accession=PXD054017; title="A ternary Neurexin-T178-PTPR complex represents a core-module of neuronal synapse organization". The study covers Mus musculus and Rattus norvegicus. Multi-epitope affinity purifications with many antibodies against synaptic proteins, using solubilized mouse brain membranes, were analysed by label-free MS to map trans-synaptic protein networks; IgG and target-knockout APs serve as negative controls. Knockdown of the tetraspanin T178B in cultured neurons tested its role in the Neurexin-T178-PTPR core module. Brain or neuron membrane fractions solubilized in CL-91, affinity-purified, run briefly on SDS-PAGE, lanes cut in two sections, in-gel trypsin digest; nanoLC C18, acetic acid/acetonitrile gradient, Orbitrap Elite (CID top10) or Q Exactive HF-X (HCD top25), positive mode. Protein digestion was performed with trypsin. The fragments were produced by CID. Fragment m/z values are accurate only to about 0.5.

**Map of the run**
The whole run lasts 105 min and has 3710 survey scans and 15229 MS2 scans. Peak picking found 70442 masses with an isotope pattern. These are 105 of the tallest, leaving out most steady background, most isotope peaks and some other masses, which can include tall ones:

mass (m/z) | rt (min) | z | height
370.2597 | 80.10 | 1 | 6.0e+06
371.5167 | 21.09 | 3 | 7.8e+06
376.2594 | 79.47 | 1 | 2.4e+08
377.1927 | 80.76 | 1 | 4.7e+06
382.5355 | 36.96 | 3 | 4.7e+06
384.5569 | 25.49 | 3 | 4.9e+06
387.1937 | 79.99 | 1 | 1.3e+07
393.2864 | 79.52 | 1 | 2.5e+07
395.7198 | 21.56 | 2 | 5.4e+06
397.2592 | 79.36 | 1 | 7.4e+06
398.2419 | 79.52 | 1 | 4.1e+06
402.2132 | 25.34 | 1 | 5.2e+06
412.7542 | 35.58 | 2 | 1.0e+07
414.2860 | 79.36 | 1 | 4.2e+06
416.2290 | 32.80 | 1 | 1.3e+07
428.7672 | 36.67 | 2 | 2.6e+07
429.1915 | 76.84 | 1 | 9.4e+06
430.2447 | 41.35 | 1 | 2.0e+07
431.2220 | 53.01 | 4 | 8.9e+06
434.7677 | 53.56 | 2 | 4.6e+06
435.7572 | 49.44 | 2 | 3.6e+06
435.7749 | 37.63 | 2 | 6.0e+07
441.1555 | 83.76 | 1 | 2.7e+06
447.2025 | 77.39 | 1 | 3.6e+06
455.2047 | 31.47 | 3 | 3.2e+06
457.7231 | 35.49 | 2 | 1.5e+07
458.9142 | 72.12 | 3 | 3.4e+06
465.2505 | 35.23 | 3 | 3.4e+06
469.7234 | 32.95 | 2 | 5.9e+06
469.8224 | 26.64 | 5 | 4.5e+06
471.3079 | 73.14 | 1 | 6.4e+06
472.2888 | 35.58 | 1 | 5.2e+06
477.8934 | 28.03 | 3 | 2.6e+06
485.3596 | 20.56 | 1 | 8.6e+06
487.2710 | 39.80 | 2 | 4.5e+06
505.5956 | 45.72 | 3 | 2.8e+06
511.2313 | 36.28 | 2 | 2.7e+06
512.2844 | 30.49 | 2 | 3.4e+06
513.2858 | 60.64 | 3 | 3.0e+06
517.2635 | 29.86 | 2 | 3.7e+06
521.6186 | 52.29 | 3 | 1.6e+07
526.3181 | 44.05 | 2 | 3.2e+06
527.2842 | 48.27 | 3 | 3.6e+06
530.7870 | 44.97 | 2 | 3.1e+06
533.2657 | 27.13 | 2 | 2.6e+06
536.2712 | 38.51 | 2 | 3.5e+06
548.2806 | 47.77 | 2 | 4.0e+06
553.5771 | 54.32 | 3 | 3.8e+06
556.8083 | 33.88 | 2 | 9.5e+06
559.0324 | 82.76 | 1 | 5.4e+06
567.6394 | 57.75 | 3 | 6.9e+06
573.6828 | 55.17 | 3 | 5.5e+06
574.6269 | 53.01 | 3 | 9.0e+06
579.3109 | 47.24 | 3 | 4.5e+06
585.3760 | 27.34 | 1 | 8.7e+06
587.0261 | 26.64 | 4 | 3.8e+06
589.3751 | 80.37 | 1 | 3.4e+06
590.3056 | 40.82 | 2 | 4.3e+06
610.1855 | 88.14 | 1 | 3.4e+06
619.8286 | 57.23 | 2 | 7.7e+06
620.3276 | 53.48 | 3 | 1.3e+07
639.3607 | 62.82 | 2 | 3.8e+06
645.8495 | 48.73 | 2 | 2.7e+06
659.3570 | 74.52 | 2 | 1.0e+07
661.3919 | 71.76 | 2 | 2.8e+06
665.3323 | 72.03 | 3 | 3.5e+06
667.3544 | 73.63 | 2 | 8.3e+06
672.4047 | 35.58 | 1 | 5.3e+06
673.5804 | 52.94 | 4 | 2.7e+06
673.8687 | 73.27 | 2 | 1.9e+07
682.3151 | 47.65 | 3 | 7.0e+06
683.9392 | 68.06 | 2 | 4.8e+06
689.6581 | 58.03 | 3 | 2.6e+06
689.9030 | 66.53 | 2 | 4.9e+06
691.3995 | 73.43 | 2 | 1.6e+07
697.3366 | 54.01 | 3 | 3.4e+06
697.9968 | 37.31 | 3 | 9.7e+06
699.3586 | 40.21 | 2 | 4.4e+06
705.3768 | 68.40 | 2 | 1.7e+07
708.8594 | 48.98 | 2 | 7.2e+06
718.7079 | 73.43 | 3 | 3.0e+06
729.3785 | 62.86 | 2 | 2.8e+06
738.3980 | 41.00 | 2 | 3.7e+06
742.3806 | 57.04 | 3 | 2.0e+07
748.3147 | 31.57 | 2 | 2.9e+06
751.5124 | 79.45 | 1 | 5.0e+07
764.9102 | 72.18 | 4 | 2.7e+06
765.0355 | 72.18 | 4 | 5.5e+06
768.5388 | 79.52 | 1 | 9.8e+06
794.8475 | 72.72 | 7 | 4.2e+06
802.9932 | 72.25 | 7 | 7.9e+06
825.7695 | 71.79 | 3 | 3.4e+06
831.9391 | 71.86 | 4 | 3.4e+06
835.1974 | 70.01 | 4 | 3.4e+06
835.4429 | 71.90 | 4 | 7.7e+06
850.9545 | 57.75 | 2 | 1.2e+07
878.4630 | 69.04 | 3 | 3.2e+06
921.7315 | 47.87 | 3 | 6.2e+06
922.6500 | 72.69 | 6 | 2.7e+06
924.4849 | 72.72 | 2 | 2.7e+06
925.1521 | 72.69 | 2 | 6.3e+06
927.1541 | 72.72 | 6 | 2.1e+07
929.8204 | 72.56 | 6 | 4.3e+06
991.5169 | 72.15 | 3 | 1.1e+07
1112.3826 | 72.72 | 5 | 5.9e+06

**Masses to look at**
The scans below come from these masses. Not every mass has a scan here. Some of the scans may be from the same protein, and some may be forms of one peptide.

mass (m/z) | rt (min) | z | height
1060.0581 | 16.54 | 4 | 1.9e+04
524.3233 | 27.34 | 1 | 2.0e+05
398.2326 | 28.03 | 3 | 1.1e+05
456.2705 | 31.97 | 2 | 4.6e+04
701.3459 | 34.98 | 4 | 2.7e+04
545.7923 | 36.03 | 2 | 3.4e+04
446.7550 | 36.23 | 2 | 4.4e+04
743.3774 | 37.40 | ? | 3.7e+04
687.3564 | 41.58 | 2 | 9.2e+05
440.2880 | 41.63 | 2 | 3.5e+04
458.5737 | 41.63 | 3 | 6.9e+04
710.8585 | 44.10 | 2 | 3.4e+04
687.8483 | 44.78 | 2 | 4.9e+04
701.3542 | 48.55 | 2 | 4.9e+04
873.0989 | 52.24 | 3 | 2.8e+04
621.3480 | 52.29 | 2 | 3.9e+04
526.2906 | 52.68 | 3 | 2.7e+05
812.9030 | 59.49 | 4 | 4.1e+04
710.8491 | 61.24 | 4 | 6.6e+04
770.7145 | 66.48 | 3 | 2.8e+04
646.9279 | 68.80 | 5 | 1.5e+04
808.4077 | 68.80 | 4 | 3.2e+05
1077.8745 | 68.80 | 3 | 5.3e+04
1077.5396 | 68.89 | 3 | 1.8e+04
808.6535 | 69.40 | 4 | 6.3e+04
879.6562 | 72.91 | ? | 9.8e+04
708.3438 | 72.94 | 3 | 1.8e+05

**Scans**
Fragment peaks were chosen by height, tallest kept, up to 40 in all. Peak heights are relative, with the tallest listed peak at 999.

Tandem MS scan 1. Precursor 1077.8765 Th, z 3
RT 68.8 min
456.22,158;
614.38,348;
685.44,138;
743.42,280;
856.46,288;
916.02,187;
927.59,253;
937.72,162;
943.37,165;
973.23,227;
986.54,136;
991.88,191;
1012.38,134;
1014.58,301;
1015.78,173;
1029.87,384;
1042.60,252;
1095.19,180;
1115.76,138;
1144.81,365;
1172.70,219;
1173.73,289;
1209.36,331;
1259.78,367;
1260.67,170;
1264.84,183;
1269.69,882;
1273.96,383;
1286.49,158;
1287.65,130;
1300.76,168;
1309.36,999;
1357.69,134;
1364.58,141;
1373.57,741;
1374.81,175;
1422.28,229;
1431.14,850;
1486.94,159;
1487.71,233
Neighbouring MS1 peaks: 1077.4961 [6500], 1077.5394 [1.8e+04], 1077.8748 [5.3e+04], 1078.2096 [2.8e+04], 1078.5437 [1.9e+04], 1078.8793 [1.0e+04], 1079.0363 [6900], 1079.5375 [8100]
Proposed sequence: AWIDKAEEVMLAEENKNSGTSALEGTPLAR picked at isotope +1 [70%]; or AWIDKAEEVMLAEENKN[+0.9840]SGTSALEGTPLAR [25%]
Source protein: Voltage-dependent R-type calcium channel subunit alpha (Cacna1e, A0A8I5ZMA4, Rattus norvegicus)
Peak assignments (best match):
456.22,158 [y4];
614.38,348 [y6 or b5];
685.44,138 [b6];
743.42,280 [y7];
856.46,288 [y8 or b15-H2O 2+];
916.02,187 [y26 3+];
927.59,253 [y9];
937.72,162 [y18 2+];
943.37,165 [b8];
973.23,227 [y19 2+];
986.54,136 [b17 2+];
991.88,191 [y28 3+];
1012.38,134 [?];
1014.58,301 [y10];
1015.78,173 [?];
1029.87,384 [y20 2+ or b18 2+];
1042.60,252 [b9];
1095.19,180 [y21 2+];
1115.76,138 [y11];
1144.81,365 [y22 2+];
1172.70,219 [y12];
1173.73,289 [b10];
1209.36,331 [y23 2+];
1259.78,367 [y13];
1260.67,170 [y13 isotope];
1264.84,183 [y24-H2O 2+];
1269.69,882 [b11-NH3];
1273.96,383 [y24 2+];
1286.49,158 [?];
1287.65,130 [?];
1300.76,168 [?];
1309.36,999 [y25 2+ or b24 2+];
1357.69,134 [b12];
1364.58,141 [?];
1373.57,741 [y26 2+ or y14];
1374.81,175 [?];
1422.28,229 [?];
1431.14,850 [y27 2+];
1486.94,159 [?];
1487.71,233 [y28 2+]

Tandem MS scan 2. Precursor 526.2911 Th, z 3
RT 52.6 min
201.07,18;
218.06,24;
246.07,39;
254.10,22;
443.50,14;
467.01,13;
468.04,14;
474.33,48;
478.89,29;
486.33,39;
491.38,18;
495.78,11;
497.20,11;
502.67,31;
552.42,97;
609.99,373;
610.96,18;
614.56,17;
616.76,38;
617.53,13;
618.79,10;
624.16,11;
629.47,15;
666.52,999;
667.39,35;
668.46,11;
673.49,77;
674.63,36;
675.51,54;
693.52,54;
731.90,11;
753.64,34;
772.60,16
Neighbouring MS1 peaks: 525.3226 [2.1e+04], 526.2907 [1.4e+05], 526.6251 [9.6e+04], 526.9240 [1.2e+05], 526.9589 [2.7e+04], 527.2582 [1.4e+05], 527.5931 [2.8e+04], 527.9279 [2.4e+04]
Proposed sequence: unknown

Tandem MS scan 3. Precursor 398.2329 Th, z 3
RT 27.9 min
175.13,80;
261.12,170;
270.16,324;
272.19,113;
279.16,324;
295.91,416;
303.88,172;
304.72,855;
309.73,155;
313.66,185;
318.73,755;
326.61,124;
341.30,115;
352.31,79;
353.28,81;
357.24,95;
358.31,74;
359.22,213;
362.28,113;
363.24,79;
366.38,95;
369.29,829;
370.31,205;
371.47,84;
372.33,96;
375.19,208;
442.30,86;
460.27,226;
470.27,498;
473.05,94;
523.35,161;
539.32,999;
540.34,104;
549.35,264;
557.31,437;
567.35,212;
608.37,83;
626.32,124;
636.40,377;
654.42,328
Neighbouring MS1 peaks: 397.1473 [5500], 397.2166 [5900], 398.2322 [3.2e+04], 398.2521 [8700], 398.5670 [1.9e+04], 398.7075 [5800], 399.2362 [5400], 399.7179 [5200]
Proposed sequence: not identified

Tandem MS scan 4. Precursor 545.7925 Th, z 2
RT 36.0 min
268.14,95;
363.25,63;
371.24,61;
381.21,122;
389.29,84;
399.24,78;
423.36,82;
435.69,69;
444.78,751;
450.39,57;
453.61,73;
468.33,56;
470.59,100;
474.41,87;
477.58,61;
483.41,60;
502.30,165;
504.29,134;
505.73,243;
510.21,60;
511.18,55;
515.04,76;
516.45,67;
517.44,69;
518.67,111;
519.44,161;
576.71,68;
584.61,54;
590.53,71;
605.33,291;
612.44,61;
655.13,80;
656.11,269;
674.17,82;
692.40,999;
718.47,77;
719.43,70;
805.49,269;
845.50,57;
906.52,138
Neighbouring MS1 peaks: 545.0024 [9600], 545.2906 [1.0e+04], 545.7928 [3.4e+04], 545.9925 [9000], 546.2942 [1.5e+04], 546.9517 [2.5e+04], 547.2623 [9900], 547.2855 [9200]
Proposed sequence: SPTLSTDTLR [99%]
Source protein: IQ motif and SEC7 domain-containing protein 3 (Iqsec3, Q3TES0, Mus musculus)
Peak assignments:
268.14,95 [b3-H2O];
363.25,63 [?];
371.24,61 [?];
381.21,122 [b4-H2O];
389.29,84 [y3];
399.24,78 [b4];
423.36,82 [?];
435.69,69 [?];
444.78,751 [y8-H2O 2+];
450.39,57 [?];
453.61,73 [?];
468.33,56 [b5-H2O];
470.59,100 [?];
474.41,87 [?];
477.58,61 [?];
483.41,60 [?];
502.30,165 [y9 2+];
504.29,134 [y4];
505.73,243 [?];
510.21,60 [?];
511.18,55 [?];
515.04,76 [?];
516.45,67 [?];
517.44,69 [?];
518.67,111 [?];
519.44,161 [?];
576.71,68 [?];
584.61,54 [?];
590.53,71 [?];
605.33,291 [y5];
612.44,61 [?];
655.13,80 [?];
656.11,269 [?];
674.17,82 [?];
692.40,999 [y6];
718.47,77 [?];
719.43,70 [?];
805.49,269 [y7];
845.50,57 [?];
906.52,138 [y8]

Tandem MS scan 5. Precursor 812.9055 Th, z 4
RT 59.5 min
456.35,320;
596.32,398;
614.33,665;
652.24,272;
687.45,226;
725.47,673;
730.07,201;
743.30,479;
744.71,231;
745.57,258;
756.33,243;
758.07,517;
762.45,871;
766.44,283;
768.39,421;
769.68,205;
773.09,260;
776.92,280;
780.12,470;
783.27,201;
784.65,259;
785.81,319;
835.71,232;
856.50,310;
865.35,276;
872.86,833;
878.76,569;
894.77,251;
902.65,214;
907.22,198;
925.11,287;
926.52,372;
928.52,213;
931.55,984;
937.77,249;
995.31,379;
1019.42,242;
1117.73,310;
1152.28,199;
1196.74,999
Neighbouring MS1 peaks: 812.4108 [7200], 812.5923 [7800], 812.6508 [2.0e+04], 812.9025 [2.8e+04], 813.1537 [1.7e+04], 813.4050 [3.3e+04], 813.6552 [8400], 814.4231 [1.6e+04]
Proposed sequence: AWIDKAEEVM[+15.9949]LAEEN[+0.9840]KNSGTSALEGTPLAR picked at isotope +1 [45%]; or AWIDKAEEVM[+15.9949]LAEENKN[+0.9840]SGTSALEGTPLAR picked at isotope +1 [35%]; or AWIDKAEEVM[+15.9949]LAEENKNSGTSALEGTPLAR picked at isotope +2 [5%]
Source protein: Voltage-dependent R-type calcium channel subunit alpha (Cacna1e, A0A8I5ZMA4, Rattus norvegicus)
Peak assignments (best match):
456.35,320 [y4];
596.32,398 [b5-H2O or y6-H2O];
614.33,665 [y6 or b5];
652.24,272 [?];
687.45,226 [b12 2+ or y14 2+];
725.47,673 [?];
730.07,201 [?];
743.30,479 [y7];
744.71,231 [?];
745.57,258 [b20 3+];
756.33,243 [?];
758.07,517 [?];
762.45,871 [?];
766.44,283 [?];
768.39,421 [?];
769.68,205 [?];
773.09,260 [?];
776.92,280 [?];
780.12,470 [?];
783.27,201 [?];
784.65,259 [?];
785.81,319 [?];
835.71,232 [b23 3+];
856.50,310 [y8];
865.35,276 [?];
872.86,833 [?];
878.76,569 [y25 3+ or b24 3+];
894.77,251 [?];
902.65,214 [?];
907.22,198 [?];
925.11,287 [?];
926.52,372 [?];
928.52,213 [?];
931.55,984 [b26 3+];
937.77,249 [y18 2+ or b16 2+];
995.31,379 [b17 2+];
1019.42,242 [?];
1117.73,310 [b20 2+];
1152.28,199 [?];
1196.74,999 [b22 2+]

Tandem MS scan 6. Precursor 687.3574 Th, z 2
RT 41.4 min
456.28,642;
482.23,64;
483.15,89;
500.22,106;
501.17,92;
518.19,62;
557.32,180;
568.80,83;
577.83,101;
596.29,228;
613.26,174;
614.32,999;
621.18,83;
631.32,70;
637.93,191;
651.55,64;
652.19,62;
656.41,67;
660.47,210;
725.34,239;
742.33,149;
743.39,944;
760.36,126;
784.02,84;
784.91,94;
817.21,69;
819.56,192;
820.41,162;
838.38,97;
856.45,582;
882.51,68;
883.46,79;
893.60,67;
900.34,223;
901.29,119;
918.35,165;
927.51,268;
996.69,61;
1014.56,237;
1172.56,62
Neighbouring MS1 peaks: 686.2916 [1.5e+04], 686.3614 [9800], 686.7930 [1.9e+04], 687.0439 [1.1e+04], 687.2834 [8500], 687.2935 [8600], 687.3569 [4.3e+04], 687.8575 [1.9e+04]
Proposed sequence: NSGTSALEGTPLAR [99%]
Source protein: Voltage-dependent R-type calcium channel subunit alpha (Cacna1e, A0A8I5ZMA4, Rattus norvegicus)
Peak assignments:
456.28,642 [y4];
482.23,64 [?];
483.15,89 [?];
500.22,106 [b6-H2O];
501.17,92 [?];
518.19,62 [b6];
557.32,180 [y5];
568.80,83 [?];
577.83,101 [y12-H2O 2+];
596.29,228 [y6-H2O];
613.26,174 [b7-H2O];
614.32,999 [y6];
621.18,83 [?];
631.32,70 [b7];
637.93,191 [?];
651.55,64 [?];
652.19,62 [?];
656.41,67 [?];
660.47,210 [?];
725.34,239 [y7-H2O];
742.33,149 [b8-H2O];
743.39,944 [y7];
760.36,126 [b8];
784.02,84 [?];
784.91,94 [?];
817.21,69 [b9];
819.56,192 [?];
820.41,162 [?];
838.38,97 [?];
856.45,582 [y8];
882.51,68 [?];
883.46,79 [?];
893.60,67 [?];
900.34,223 [b10-H2O];
901.29,119 [b10-H2O isotope];
918.35,165 [b10];
927.51,268 [y9];
996.69,61 [?];
1014.56,237 [y10];
1172.56,62 [y12]

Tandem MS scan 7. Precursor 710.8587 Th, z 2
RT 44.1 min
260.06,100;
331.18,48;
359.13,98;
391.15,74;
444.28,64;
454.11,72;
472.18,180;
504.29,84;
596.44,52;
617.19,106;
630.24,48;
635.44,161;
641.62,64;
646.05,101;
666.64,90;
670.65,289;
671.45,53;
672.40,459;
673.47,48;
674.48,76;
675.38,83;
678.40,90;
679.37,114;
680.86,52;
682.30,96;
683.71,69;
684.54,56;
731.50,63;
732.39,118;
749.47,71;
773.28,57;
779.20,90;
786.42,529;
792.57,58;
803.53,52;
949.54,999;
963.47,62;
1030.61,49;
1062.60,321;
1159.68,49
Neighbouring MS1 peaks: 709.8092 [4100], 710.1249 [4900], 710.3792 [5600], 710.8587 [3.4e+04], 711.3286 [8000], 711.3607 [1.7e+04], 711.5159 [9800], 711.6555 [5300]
Proposed sequence: FQDLLDAVWADK [25%]; or AIWEENMRMIK [15%]
Source protein: Thrombospondin-1 (Thbs1, P35441, Mus musculus), if the peptide is right
Peak assignments (best match):
260.06,100 [?];
331.18,48 [?];
359.13,98 [?];
391.15,74 [b3];
444.28,64 [?];
454.11,72 [?];
472.18,180 [?];
504.29,84 [b4];
596.44,52 [?];
617.19,106 [b5];
630.24,48 [?];
635.44,161 [?];
641.62,64 [?];
646.05,101 [?];
666.64,90 [?];
670.65,289 [?];
671.45,53 [?];
672.40,459 [y6-NH3];
673.47,48 [y6-NH3 isotope];
674.48,76 [?];
675.38,83 [?];
678.40,90 [?];
679.37,114 [?];
680.86,52 [?];
682.30,96 [?];
683.71,69 [?];
684.54,56 [?];
731.50,63 [?];
732.39,118 [b6];
749.47,71 [?];
773.28,57 [?];
779.20,90 [?];
786.42,529 [b7-NH3 or y7-H2O];
792.57,58 [?];
803.53,52 [b7];
949.54,999 [?];
963.47,62 [?];
1030.61,49 [y9];
1062.60,321 [?];
1159.68,49 [b10]

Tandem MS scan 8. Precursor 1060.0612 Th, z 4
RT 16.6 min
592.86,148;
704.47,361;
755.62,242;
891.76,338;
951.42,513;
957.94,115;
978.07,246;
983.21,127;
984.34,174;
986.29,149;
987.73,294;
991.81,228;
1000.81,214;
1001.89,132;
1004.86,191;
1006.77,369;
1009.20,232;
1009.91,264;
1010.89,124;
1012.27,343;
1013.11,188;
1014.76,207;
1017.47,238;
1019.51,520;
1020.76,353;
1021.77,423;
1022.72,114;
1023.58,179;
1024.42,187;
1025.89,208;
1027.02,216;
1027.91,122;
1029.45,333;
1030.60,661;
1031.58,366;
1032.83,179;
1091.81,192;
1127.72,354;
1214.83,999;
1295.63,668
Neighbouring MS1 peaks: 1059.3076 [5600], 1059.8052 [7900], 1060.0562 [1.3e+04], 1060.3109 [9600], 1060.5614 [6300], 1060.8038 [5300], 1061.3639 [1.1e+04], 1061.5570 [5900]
Proposed sequence: no confident match

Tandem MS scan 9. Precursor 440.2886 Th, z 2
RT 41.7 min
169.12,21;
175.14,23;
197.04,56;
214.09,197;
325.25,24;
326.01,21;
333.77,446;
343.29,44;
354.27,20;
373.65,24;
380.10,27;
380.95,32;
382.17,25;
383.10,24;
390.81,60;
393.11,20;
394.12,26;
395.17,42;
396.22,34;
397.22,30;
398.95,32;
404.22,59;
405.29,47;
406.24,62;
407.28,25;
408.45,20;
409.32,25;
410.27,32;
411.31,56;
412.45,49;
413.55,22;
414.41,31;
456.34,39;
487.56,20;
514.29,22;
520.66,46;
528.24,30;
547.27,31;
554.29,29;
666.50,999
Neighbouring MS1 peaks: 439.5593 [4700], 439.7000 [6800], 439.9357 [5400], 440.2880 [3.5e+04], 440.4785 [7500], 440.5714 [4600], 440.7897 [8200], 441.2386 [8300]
Proposed sequence: VNPILPVK [95%]
Source protein: Voltage-gated inwardly rectifying potassium channel KCNH7 (Kcnh7, Q9ER47, Mus musculus)
Peak assignments:
169.12,21 [?];
175.14,23 [?];
197.04,56 [b2-NH3];
214.09,197 [b2];
325.25,24 [?];
326.01,21 [?];
333.77,446 [y6 2+];
343.29,44 [y3];
354.27,20 [?];
373.65,24 [?];
380.10,27 [?];
380.95,32 [?];
382.17,25 [?];
383.10,24 [?];
390.81,60 [?];
393.11,20 [?];
394.12,26 [?];
395.17,42 [?];
396.22,34 [?];
397.22,30 [?];
398.95,32 [?];
404.22,59 [?];
405.29,47 [?];
406.24,62 [b4-H2O];
407.28,25 [?];
408.45,20 [?];
409.32,25 [?];
410.27,32 [?];
411.31,56 [?];
412.45,49 [?];
413.55,22 [?];
414.41,31 [?];
456.34,39 [y4];
487.56,20 [?];
514.29,22 [?];
520.66,46 [?];
528.24,30 [?];
547.27,31 [?];
554.29,29 [?];
666.50,999 [y6]

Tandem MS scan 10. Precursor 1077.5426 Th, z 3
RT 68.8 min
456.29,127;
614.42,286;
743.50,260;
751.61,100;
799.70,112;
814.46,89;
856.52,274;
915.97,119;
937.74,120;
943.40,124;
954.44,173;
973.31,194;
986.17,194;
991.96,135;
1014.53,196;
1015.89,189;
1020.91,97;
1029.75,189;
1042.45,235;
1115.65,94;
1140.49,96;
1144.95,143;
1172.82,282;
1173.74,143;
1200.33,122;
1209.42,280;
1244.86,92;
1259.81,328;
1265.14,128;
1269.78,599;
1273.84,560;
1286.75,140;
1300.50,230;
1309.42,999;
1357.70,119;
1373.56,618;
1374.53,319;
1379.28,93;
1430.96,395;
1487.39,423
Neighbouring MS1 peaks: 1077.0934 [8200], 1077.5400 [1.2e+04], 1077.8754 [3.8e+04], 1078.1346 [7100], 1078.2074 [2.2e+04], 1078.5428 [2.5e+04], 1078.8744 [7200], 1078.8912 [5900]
Against scan 6, this peptide measures about 1856.91 Da heavier. Shared peaks include that scan's y4, y7, y8, y10 and y12.
Proposed sequence: AWIDKAEEVMLAEENKNSGTSALEGTPLAR [99%]
Source protein: Voltage-dependent R-type calcium channel subunit alpha (Cacna1e, A0A8I5ZMA4, Rattus norvegicus)
Peak assignments:
456.29,127 [y4];
614.42,286 [y6 or b5];
743.50,260 [y7];
751.61,100 [y15 2+];
799.70,112 [y16-H2O 2+ or b14-H2O 2+];
814.46,89 [b7];
856.52,274 [y8];
915.97,119 [y26 3+];
937.74,120 [y18 2+];
943.40,124 [b8];
954.44,173 [y27 3+];
973.31,194 [y19 2+];
986.17,194 [?];
991.96,135 [y28 3+];
1014.53,196 [y10];
1015.89,189 [?];
1020.91,97 [?];
1029.75,189 [y20 2+];
1042.45,235 [b9];
1115.65,94 [y11];
1140.49,96 [?];
1144.95,143 [y22 2+];
1172.82,282 [y12];
1173.74,143 [?];
1200.33,122 [y23-H2O 2+];
1209.42,280 [y23 2+];
1244.86,92 [b23 2+];
1259.81,328 [y13];
1265.14,128 [?];
1269.78,599 [b11-NH3];
1273.84,560 [y24 2+];
1286.75,140 [b11];
1300.50,230 [?];
1309.42,999 [y25 2+ or b24 2+];
1357.70,119 [b12];
1373.56,618 [y26 2+ or y14];
1374.53,319 [?];
1379.28,93 [b26-H2O 2+];
1430.96,395 [y27 2+];
1487.39,423 [y28 2+]

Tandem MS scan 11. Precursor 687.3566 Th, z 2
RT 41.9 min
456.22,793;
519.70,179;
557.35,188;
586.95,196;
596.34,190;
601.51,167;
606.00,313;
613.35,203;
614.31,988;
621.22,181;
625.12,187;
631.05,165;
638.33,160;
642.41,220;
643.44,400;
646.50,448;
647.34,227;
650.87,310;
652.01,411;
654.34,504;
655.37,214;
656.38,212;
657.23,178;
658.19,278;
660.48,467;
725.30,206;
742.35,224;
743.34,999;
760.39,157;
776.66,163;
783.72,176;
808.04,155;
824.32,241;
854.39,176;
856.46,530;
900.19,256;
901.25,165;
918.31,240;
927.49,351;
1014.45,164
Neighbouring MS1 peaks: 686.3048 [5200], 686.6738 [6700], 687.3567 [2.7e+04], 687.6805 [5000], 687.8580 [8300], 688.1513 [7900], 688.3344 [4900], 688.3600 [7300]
The same precursor as scan 6. Recurring here: that scan's b10, y4, y5, y6, y7, y8, y9 and y10.
Proposed sequence: NSGTSALEGTPLAR [99%]
Source protein: Voltage-dependent R-type calcium channel subunit alpha (Cacna1e, A0A8I5ZMA4, Rattus norvegicus)
Peak assignments:
456.22,793 [y4];
519.70,179 [?];
557.35,188 [y5];
586.95,196 [y12 2+];
596.34,190 [y6-H2O];
601.51,167 [?];
606.00,313 [?];
613.35,203 [?];
614.31,988 [y6];
621.22,181 [?];
625.12,187 [?];
631.05,165 [?];
638.33,160 [?];
642.41,220 [?];
643.44,400 [?];
646.50,448 [?];
647.34,227 [?];
650.87,310 [?];
652.01,411 [?];
654.34,504 [?];
655.37,214 [?];
656.38,212 [?];
657.23,178 [?];
658.19,278 [?];
660.48,467 [?];
725.30,206 [y7-H2O];
742.35,224 [b8-H2O];
743.34,999 [y7];
760.39,157 [b8];
776.66,163 [?];
783.72,176 [?];
808.04,155 [?];
824.32,241 [?];
854.39,176 [?];
856.46,530 [y8];
900.19,256 [?];
901.25,165 [?];
918.31,240 [b10];
927.49,351 [y9];
1014.45,164 [y10]

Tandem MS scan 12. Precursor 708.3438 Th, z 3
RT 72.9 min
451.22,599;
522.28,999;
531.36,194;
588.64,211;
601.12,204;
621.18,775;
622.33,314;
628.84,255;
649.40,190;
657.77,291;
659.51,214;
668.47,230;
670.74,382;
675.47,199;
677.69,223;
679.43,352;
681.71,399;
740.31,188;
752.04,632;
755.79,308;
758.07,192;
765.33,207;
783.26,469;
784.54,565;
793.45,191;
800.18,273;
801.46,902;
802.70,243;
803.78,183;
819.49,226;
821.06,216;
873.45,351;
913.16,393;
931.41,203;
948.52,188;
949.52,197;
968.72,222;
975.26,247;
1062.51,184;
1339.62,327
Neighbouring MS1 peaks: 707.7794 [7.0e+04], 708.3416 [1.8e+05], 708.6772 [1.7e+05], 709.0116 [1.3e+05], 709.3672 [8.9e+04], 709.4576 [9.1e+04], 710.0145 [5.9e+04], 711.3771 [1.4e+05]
Proposed sequence: LTNDENNFLDYYVAYLR [90%]
Source protein: Rho guanine nucleotide exchange factor 33 (Arhgef33, Q8BW86, Mus musculus)
Peak assignments:
451.22,599 [y3];
522.28,999 [y4];
531.36,194 [b9 2+];
588.64,211 [y9 2+ or b10 2+];
601.12,204 [?];
621.18,775 [y5];
622.33,314 [y5 isotope];
628.84,255 [?];
649.40,190 [?];
657.77,291 [?];
659.51,214 [?];
668.47,230 [?];
670.74,382 [b11 2+];
675.47,199 [?];
677.69,223 [?];
679.43,352 [?];
681.71,399 [?];
740.31,188 [?];
752.04,632 [b12 2+];
755.79,308 [?];
758.07,192 [?];
765.33,207 [?];
783.26,469 [b7-H2O];
784.54,565 [y6];
793.45,191 [?];
800.18,273 [?];
801.46,902 [b13 2+ or b7];
802.70,243 [?];
803.78,183 [?];
819.49,226 [?];
821.06,216 [?];
873.45,351 [?];
913.16,393 [?];
931.41,203 [?];
948.52,188 [b8];
949.52,197 [?];
968.72,222 [?];
975.26,247 [b16 2+];
1062.51,184 [y8];
1339.62,327 [b11]

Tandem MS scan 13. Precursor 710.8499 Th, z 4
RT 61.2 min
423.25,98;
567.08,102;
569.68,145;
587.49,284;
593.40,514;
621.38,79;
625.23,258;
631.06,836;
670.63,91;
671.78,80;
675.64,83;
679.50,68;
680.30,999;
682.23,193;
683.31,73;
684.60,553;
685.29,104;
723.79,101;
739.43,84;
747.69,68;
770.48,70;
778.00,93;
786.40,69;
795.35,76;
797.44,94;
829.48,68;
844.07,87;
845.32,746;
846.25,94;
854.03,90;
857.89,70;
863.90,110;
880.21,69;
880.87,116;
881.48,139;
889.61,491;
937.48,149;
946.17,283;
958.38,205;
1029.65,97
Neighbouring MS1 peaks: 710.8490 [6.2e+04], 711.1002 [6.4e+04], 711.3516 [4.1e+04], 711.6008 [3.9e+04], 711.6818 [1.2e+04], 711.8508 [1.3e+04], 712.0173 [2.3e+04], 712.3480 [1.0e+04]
Proposed sequence: no reliable match

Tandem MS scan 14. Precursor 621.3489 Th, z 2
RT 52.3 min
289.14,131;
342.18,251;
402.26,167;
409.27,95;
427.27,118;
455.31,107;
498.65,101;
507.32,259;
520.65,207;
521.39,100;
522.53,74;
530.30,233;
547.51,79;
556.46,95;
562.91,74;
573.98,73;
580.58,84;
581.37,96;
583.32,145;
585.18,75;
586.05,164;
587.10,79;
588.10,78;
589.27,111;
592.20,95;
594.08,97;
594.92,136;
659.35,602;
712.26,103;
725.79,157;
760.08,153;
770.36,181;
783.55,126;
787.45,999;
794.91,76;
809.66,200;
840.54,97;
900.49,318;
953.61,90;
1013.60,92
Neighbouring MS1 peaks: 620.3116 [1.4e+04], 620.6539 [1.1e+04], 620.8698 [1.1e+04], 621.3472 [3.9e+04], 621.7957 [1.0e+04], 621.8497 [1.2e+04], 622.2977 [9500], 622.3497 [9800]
Proposed sequence: LDLLQEQLNR [99%]
Source protein: Voltage-gated inwardly rectifying potassium channel KCNH7 (Kcnh7, Q9ER47, Mus musculus)
Peak assignments:
289.14,131 [y2];
342.18,251 [b3];
402.26,167 [y3];
409.27,95 [?];
427.27,118 [a4];
455.31,107 [b4];
498.65,101 [?];
507.32,259 [y8 2+];
520.65,207 [?];
521.39,100 [?];
522.53,74 [?];
530.30,233 [y4];
547.51,79 [?];
556.46,95 [?];
562.91,74 [?];
573.98,73 [?];
580.58,84 [?];
581.37,96 [?];
583.32,145 [b5];
585.18,75 [?];
586.05,164 [?];
587.10,79 [?];
588.10,78 [?];
589.27,111 [?];
592.20,95 [?];
594.08,97 [?];
594.92,136 [?];
659.35,602 [y5];
712.26,103 [b6];
725.79,157 [?];
760.08,153 [?];
770.36,181 [y6-NH3];
783.55,126 [?];
787.45,999 [y6];
794.91,76 [?];
809.66,200 [?];
840.54,97 [b7];
900.49,318 [y7];
953.61,90 [b8];
1013.60,92 [y8]

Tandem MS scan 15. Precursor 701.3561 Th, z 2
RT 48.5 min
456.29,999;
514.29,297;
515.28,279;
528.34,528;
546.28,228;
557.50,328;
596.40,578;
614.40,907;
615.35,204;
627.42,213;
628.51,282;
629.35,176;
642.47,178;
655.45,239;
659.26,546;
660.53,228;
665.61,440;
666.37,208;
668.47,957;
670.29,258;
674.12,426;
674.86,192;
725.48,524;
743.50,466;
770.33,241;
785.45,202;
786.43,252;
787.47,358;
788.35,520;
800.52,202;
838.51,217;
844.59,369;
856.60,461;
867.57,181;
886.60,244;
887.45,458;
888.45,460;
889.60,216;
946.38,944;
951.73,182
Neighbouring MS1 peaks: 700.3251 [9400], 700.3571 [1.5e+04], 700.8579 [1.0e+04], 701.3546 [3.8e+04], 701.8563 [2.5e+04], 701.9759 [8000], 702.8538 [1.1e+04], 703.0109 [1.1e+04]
Proposed sequence: [+27.9949]-NSGTSALEGTPLAR [30%]
Source protein: Voltage-dependent R-type calcium channel subunit alpha (Cacna1e, A0A8I5ZMA4, Rattus norvegicus), if the peptide is right
Peak assignments:
456.29,999 [y4];
514.29,297 [?];
515.28,279 [?];
528.34,528 [?];
546.28,228 [b6];
557.50,328 [y5];
596.40,578 [?];
614.40,907 [y6];
615.35,204 [y6 isotope];
627.42,213 [?];
628.51,282 [?];
629.35,176 [?];
642.47,178 [?];
655.45,239 [?];
659.26,546 [b7];
660.53,228 [?];
665.61,440 [?];
666.37,208 [?];
668.47,957 [?];
670.29,258 [?];
674.12,426 [?];
674.86,192 [?];
725.48,524 [?];
743.50,466 [y7];
770.33,241 [b8-H2O];
785.45,202 [?];
786.43,252 [?];
787.47,358 [?];
788.35,520 [b8];
800.52,202 [?];
838.51,217 [y8-H2O];
844.59,369 [?];
856.60,461 [y8];
867.57,181 [?];
886.60,244 [?];
887.45,458 [?];
888.45,460 [?];
889.60,216 [?];
946.38,944 [b10];
951.73,182 [?]

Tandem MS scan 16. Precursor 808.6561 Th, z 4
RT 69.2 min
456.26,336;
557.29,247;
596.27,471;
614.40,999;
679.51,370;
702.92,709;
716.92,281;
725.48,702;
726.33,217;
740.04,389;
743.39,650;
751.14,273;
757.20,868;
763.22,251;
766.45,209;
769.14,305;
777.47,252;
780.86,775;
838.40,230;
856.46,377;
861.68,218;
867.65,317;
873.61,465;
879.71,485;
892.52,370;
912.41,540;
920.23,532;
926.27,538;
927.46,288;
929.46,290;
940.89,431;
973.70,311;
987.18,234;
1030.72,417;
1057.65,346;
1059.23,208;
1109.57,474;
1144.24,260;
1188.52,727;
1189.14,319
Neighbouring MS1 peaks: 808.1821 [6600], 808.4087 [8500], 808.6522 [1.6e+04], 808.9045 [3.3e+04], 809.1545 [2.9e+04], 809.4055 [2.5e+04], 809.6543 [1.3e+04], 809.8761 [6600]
Proposed sequence: AWIDKAEEVMLAEENKN[+0.9840]SGTSALEGTPLAR [50%]; or AWIDKAEEVMLAEEN[+0.9840]KNSGTSALEGTPLAR [45%]
Source protein: Voltage-dependent R-type calcium channel subunit alpha (Cacna1e, A0A8I5ZMA4, Rattus norvegicus)
Peak assignments (best match):
456.26,336 [y4];
557.29,247 [y5];
596.27,471 [?];
614.40,999 [y6];
679.51,370 [b12 2+];
702.92,709 [?];
716.92,281 [?];
725.48,702 [?];
726.33,217 [?];
740.04,389 [b20 3+];
743.39,650 [y7];
751.14,273 [?];
757.20,868 [?];
763.22,251 [?];
766.45,209 [?];
769.14,305 [b21 3+];
777.47,252 [?];
780.86,775 [?];
838.40,230 [y8-H2O];
856.46,377 [y8];
861.68,218 [?];
867.65,317 [?];
873.61,465 [?];
879.71,485 [?];
892.52,370 [b25 3+];
912.41,540 [?];
920.23,532 [?];
926.27,538 [?];
927.46,288 [?];
929.46,290 [?];
940.89,431 [?];
973.70,311 [y19 2+];
987.18,234 [b17 2+];
1030.72,417 [b18 2+];
1057.65,346 [?];
1059.23,208 [b19 2+];
1109.57,474 [b20 2+];
1144.24,260 [b21-H2O 2+];
1188.52,727 [b22 2+];
1189.14,319 [?]

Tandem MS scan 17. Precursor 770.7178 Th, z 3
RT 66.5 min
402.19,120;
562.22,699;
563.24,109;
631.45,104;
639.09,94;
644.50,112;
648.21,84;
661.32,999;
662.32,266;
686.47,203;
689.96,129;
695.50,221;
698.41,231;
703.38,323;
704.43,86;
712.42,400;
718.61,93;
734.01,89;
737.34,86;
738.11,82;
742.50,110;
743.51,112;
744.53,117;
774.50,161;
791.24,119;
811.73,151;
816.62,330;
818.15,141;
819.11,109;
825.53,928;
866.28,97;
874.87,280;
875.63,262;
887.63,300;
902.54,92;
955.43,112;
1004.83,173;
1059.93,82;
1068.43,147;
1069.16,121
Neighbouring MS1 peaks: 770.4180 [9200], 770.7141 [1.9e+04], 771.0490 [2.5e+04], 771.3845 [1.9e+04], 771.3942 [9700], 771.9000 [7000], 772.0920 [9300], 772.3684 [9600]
Proposed sequence: FTEQEHPDYYLLLVC[+57.0215]VQR [90%]
Source protein: Rho guanine nucleotide exchange factor 33 (Arhgef33, Q8BW86, Mus musculus)
Peak assignments:
402.19,120 [y3];
562.22,699 [y4];
563.24,109 [y4 isotope];
631.45,104 [?];
639.09,94 [?];
644.50,112 [?];
648.21,84 [?];
661.32,999 [y5];
662.32,266 [y5 isotope];
686.47,203 [?];
689.96,129 [?];
695.50,221 [?];
698.41,231 [?];
703.38,323 [b11-H2O 2+];
704.43,86 [?];
712.42,400 [b11 2+];
718.61,93 [?];
734.01,89 [?];
737.34,86 [?];
738.11,82 [?];
742.50,110 [?];
743.51,112 [?];
744.53,117 [?];
774.50,161 [y6];
791.24,119 [?];
811.73,151 [?];
816.62,330 [b13-H2O 2+];
818.15,141 [?];
819.11,109 [?];
825.53,928 [b13 2+];
866.28,97 [?];
874.87,280 [b14 2+];
875.63,262 [?];
887.63,300 [y7];
902.54,92 [?];
955.43,112 [b15 2+];
1004.83,173 [?];
1059.93,82 [?];
1068.43,147 [b17 2+];
1069.16,121 [?]

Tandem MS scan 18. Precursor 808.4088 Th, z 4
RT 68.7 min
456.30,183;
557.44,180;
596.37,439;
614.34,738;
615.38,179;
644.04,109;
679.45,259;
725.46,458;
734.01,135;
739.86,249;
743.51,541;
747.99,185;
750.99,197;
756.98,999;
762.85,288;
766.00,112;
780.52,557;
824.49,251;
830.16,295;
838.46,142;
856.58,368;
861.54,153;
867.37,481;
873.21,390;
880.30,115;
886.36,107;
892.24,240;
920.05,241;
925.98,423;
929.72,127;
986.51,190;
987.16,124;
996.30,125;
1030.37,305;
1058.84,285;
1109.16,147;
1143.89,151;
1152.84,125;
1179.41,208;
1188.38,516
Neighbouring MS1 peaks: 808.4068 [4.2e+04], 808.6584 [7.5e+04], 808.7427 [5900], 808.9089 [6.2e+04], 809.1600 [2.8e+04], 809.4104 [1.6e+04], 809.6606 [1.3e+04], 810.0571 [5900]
The same neutral mass as scan 10, in a different charge state and at about the same time. The peaks in common include scan 10's y4, y7 and y8.
Proposed sequence: AWIDKAEEVMLAEENKNSGTSALEGTPLAR [99%]
Source protein: Voltage-dependent R-type calcium channel subunit alpha (Cacna1e, A0A8I5ZMA4, Rattus norvegicus)
Peak assignments:
456.30,183 [y4];
557.44,180 [y5];
596.37,439 [b5-H2O or y6-H2O];
614.34,738 [y6 or b5];
615.38,179 [?];
644.04,109 [b11 2+];
679.45,259 [b12 2+];
725.46,458 [?];
734.01,135 [?];
739.86,249 [b20 3+];
743.51,541 [y7];
747.99,185 [?];
750.99,197 [?];
756.98,999 [?];
762.85,288 [?];
766.00,112 [?];
780.52,557 [?];
824.49,251 [?];
830.16,295 [b23 3+];
838.46,142 [y8-H2O];
856.58,368 [y8];
861.54,153 [?];
867.37,481 [?];
873.21,390 [?];
880.30,115 [?];
886.36,107 [?];
892.24,240 [b25 3+];
920.05,241 [?];
925.98,423 [b26 3+];
929.72,127 [b16 2+];
986.51,190 [b17 2+];
987.16,124 [?];
996.30,125 [?];
1030.37,305 [b18 2+];
1058.84,285 [b19 2+];
1109.16,147 [b20 2+];
1143.89,151 [?];
1152.84,125 [b21 2+];
1179.41,208 [?];
1188.38,516 [b22 2+]

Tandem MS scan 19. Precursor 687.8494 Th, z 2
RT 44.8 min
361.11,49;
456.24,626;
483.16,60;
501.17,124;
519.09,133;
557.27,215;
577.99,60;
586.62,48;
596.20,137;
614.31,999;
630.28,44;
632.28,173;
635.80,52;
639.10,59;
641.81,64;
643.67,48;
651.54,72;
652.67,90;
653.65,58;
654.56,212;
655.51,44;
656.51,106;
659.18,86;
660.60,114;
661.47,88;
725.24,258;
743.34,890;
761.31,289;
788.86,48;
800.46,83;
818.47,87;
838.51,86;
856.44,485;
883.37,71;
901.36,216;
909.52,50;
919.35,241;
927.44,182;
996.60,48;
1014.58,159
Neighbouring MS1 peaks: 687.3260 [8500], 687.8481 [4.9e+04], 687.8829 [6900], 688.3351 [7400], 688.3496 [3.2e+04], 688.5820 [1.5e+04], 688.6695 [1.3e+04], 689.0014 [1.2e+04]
Relative to scan 6, the neutral mass is about 0.98 Da heavier. The peaks in common include that scan's y4, y5, y6, y7, y8, y9 and y10.
Proposed sequence: N[+0.9840]SGTSALEGTPLAR [99%]
Source protein: Voltage-dependent R-type calcium channel subunit alpha (Cacna1e, A0A8I5ZMA4, Rattus norvegicus)
Peak assignments:
361.11,49 [b4];
456.24,626 [y4];
483.16,60 [?];
501.17,124 [b6-H2O];
519.09,133 [b6];
557.27,215 [y5];
577.99,60 [?];
586.62,48 [?];
596.20,137 [?];
614.31,999 [y6];
630.28,44 [y13 2+];
632.28,173 [b7];
635.80,52 [?];
639.10,59 [?];
641.81,64 [?];
643.67,48 [?];
651.54,72 [?];
652.67,90 [?];
653.65,58 [?];
654.56,212 [?];
655.51,44 [?];
656.51,106 [?];
659.18,86 [?];
660.60,114 [?];
661.47,88 [?];
725.24,258 [?];
743.34,890 [y7];
761.31,289 [b8];
788.86,48 [?];
800.46,83 [?];
818.47,87 [?];
838.51,86 [y8-H2O];
856.44,485 [y8];
883.37,71 [?];
901.36,216 [b10-H2O];
909.52,50 [y9-H2O];
919.35,241 [b10];
927.44,182 [y9];
996.60,48 [y10-H2O];
1014.58,159 [y10]

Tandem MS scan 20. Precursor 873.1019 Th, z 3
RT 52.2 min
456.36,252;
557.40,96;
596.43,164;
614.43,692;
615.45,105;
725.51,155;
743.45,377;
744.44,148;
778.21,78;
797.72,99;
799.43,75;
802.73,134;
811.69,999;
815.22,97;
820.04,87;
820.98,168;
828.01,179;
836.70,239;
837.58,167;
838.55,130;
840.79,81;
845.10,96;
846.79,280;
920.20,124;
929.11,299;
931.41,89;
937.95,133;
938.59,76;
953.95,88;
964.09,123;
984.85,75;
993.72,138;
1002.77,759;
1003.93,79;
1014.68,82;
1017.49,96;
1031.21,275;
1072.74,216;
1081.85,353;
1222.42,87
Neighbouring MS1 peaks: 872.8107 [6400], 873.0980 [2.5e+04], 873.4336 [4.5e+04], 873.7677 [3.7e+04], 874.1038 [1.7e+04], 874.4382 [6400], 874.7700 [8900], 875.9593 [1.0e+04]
Relative to scan 10, the neutral mass is about 613.32 Da lighter. Shared peaks include that scan's y4, y7 and y10.
Proposed sequence: AEEVMLAEENKNSGTSALEGTPLAR [90%]
Source protein: Voltage-dependent R-type calcium channel subunit alpha (Cacna1e, A0A8I5ZMA4, Rattus norvegicus)
Peak assignments:
456.36,252 [y4];
557.40,96 [y5];
596.43,164 [y6-H2O];
614.43,692 [y6];
615.45,105 [y6 isotope];
725.51,155 [y7-H2O];
743.45,377 [y7];
744.44,148 [?];
778.21,78 [?];
797.72,99 [?];
799.43,75 [y16-H2O 2+];
802.73,134 [b15 2+];
811.69,999 [?];
815.22,97 [?];
820.04,87 [?];
820.98,168 [?];
828.01,179 [?];
836.70,239 [?];
837.58,167 [?];
838.55,130 [?];
840.79,81 [?];
845.10,96 [?];
846.79,280 [?];
920.20,124 [?];
929.11,299 [?];
931.41,89 [?];
937.95,133 [b18 2+ or y18 2+];
938.59,76 [?];
953.95,88 [?];
964.09,123 [y19-H2O 2+];
984.85,75 [?];
993.72,138 [b19-H2O 2+];
1002.77,759 [b19 2+];
1003.93,79 [?];
1014.68,82 [y10];
1017.49,96 [?];
1031.21,275 [b20 2+];
1072.74,216 [b21-H2O 2+];
1081.85,353 [b21 2+];
1222.42,87 [b24 2+]

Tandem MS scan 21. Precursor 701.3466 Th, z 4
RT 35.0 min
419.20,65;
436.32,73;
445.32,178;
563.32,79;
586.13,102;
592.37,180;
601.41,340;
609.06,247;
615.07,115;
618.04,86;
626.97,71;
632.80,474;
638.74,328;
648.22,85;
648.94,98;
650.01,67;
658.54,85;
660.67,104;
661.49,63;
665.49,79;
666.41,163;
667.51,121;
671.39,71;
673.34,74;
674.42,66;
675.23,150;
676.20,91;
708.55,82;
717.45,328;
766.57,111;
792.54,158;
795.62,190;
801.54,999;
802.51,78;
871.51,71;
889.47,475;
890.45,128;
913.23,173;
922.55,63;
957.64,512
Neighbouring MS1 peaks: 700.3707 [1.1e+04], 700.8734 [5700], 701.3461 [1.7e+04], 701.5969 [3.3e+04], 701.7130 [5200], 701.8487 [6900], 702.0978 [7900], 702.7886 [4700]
Proposed sequence: AQKEEHGAQAGPASAPAPGSAPTQGSPFR [90%]
Source protein: Rho guanine nucleotide exchange factor 33 (Arhgef33, Q8BW86, Mus musculus)
Peak assignments:
419.20,65 [y3];
436.32,73 [?];
445.32,178 [y8 2+];
563.32,79 [y5];
586.13,102 [b5 or b19 3+];
592.37,180 [?];
601.41,340 [y12 2+];
609.06,247 [?];
615.07,115 [?];
618.04,86 [?];
626.97,71 [?];
632.80,474 [?];
638.74,328 [b21 3+ or b13 2+];
648.22,85 [?];
648.94,98 [?];
650.01,67 [?];
658.54,85 [?];
660.67,104 [?];
661.49,63 [?];
665.49,79 [?];
666.41,163 [?];
667.51,121 [?];
671.39,71 [?];
673.34,74 [?];
674.42,66 [?];
675.23,150 [?];
676.20,91 [?];
708.55,82 [b15-H2O 2+];
717.45,328 [b15 2+];
766.57,111 [?];
792.54,158 [y7 or b17-H2O 2+];
795.62,190 [b26 3+];
801.54,999 [b17 2+];
802.51,78 [?];
871.51,71 [y8-H2O];
889.47,475 [y8];
890.45,128 [y8 isotope];
913.23,173 [?];
922.55,63 [?];
957.64,512 [b21 2+]

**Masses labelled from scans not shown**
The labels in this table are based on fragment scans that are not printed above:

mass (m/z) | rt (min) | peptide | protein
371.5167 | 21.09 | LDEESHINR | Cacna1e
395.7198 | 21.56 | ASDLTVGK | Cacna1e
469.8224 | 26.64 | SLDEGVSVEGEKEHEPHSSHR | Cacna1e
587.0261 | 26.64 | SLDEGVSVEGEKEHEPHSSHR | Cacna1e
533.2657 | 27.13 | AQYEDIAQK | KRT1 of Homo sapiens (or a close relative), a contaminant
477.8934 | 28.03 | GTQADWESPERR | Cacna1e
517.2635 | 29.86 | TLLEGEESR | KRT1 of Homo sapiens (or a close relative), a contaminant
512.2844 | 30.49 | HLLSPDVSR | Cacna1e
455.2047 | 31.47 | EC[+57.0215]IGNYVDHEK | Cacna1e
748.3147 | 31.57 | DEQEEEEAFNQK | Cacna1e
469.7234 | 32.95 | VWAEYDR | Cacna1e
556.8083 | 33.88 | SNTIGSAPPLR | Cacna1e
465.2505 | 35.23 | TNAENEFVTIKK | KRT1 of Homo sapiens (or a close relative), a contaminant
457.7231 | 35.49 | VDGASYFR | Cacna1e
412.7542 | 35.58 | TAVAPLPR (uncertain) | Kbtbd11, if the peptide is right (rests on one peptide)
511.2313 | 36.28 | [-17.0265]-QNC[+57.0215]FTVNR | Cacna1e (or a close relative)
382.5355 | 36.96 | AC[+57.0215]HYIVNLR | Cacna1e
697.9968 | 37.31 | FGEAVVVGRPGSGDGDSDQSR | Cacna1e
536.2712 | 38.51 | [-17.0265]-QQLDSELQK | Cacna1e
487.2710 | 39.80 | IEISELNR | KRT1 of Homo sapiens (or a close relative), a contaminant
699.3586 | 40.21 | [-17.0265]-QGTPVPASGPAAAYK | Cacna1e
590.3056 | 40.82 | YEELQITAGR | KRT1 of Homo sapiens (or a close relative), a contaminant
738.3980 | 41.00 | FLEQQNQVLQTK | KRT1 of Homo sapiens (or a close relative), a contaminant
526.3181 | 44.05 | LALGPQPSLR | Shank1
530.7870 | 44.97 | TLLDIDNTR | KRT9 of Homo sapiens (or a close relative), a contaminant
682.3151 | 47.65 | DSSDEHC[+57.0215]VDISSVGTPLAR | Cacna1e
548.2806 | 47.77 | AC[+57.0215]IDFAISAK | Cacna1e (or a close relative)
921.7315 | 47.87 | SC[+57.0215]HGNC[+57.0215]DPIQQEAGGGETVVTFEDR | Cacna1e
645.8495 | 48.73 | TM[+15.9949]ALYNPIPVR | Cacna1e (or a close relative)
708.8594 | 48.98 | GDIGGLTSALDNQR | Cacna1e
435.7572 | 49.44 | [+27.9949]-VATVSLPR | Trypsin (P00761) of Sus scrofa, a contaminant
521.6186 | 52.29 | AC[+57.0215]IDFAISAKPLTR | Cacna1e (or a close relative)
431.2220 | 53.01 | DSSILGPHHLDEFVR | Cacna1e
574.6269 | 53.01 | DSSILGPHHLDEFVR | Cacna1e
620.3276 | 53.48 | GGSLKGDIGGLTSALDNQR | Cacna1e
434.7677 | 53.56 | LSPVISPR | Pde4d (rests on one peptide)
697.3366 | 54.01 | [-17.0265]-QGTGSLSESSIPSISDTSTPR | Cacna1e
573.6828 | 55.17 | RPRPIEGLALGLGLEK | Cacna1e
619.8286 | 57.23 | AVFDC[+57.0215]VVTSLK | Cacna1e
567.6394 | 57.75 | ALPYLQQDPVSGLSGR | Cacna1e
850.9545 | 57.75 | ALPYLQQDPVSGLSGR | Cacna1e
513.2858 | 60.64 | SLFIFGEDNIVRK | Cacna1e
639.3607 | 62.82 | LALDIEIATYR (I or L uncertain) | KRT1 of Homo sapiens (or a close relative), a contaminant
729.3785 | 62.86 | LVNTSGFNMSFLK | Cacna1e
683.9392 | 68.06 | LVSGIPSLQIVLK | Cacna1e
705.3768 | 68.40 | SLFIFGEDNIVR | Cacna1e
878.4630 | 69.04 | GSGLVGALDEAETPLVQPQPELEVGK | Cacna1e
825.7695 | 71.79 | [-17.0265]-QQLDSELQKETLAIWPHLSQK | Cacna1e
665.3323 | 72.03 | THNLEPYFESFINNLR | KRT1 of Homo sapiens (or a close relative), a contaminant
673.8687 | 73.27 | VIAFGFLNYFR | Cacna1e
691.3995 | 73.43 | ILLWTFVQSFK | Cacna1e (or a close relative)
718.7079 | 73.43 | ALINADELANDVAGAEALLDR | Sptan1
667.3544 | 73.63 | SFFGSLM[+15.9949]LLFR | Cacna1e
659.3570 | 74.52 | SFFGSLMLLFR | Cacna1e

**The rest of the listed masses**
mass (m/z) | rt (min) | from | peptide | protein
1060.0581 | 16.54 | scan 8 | unknown | -
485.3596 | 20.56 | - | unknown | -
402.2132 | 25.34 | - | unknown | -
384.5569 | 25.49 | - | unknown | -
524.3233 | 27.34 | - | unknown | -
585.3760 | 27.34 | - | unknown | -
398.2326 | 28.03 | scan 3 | unknown | -
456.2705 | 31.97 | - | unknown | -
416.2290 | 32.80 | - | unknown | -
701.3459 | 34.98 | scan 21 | AQKEEHGAQAGPASAPAPGSAPTQGSPFR | Arhgef33
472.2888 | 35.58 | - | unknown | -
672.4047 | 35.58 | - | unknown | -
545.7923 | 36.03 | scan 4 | SPTLSTDTLR | Iqsec3
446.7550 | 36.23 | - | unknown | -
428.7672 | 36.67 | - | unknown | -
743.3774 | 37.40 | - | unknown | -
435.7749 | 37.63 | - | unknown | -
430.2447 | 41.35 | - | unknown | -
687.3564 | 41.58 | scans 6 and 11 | NSGTSALEGTPLAR | Cacna1e
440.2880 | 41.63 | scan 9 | VNPILPVK | Kcnh7
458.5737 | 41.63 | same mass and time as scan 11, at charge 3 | NSGTSALEGTPLAR | Cacna1e
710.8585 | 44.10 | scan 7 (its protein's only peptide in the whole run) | FQDLLDAVWADK (only a guess) | Thbs1, if the peptide is right (rests on one peptide)
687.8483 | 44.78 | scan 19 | N[+0.9840]SGTSALEGTPLAR | Cacna1e
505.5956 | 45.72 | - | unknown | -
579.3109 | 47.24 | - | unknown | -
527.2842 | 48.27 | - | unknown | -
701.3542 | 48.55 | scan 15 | [+27.9949]-NSGTSALEGTPLAR (only a guess) | Cacna1e, if the peptide is right
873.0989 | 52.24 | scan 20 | AEEVMLAEENKNSGTSALEGTPLAR | Cacna1e
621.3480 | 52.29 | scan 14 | LDLLQEQLNR | Kcnh7
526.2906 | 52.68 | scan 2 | unknown | -
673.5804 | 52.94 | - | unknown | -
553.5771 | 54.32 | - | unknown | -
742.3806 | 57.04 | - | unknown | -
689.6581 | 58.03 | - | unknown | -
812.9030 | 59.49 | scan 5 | AWIDKAEEVM[+15.9949]LAEEN[+0.9840]KNSGTSALEGTPLAR picked at isotope +1 (uncertain) | Cacna1e
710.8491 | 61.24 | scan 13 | unknown | -
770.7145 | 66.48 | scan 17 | FTEQEHPDYYLLLVC[+57.0215]VQR | Arhgef33
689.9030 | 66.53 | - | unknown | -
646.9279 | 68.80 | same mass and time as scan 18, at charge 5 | AWIDKAEEVMLAEENKNSGTSALEGTPLAR | Cacna1e
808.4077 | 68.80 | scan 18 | AWIDKAEEVMLAEENKNSGTSALEGTPLAR | Cacna1e
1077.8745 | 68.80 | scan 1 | AWIDKAEEVMLAEENKNSGTSALEGTPLAR picked at isotope +1 (uncertain) | Cacna1e
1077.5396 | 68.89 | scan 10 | AWIDKAEEVMLAEENKNSGTSALEGTPLAR | Cacna1e
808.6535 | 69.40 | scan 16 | AWIDKAEEVMLAEENKN[+0.9840]SGTSALEGTPLAR (site uncertain) | Cacna1e
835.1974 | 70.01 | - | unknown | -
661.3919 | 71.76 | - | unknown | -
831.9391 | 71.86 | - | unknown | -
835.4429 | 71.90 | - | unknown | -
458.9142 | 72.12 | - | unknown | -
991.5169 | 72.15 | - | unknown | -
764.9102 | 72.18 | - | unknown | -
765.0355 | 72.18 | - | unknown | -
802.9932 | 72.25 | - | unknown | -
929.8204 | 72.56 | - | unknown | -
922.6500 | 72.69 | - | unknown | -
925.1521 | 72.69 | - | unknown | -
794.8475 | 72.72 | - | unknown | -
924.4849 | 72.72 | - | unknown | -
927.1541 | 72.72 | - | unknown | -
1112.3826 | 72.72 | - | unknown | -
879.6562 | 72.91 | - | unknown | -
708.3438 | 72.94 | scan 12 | LTNDENNFLDYYVAYLR | Arhgef33
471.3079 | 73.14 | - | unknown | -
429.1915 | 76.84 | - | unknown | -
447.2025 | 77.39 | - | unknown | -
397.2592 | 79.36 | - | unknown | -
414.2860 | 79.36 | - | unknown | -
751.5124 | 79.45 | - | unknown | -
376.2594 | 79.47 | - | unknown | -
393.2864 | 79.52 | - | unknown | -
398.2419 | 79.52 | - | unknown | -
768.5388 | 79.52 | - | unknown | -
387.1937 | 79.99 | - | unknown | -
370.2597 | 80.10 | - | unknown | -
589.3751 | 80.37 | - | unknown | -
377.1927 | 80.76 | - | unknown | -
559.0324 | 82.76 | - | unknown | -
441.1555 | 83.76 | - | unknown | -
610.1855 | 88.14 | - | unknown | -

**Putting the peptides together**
- Scans 1, 5, 6, 10, 11, 16, 18, 19 and 20: 3 peptides of Voltage-dependent R-type calcium channel subunit alpha (Cacna1e, A0A8I5ZMA4, Rattus norvegicus). These scans cover residues 532-561 of its 2412 residues. Scan 15 may belong here too.
- Scans 9 and 14: 2 peptides of Voltage-gated inwardly rectifying potassium channel KCNH7 (Kcnh7, Q9ER47, Mus musculus). These scans cover residues 144-151 and 1034-1043 of its 1195 residues.
- Scans 12, 17 and 21: 3 peptides of Rho guanine nucleotide exchange factor 33 (Arhgef33, Q8BW86, Mus musculus). These scans cover residues 123-151, 355-371 and 420-437 of its 850 residues.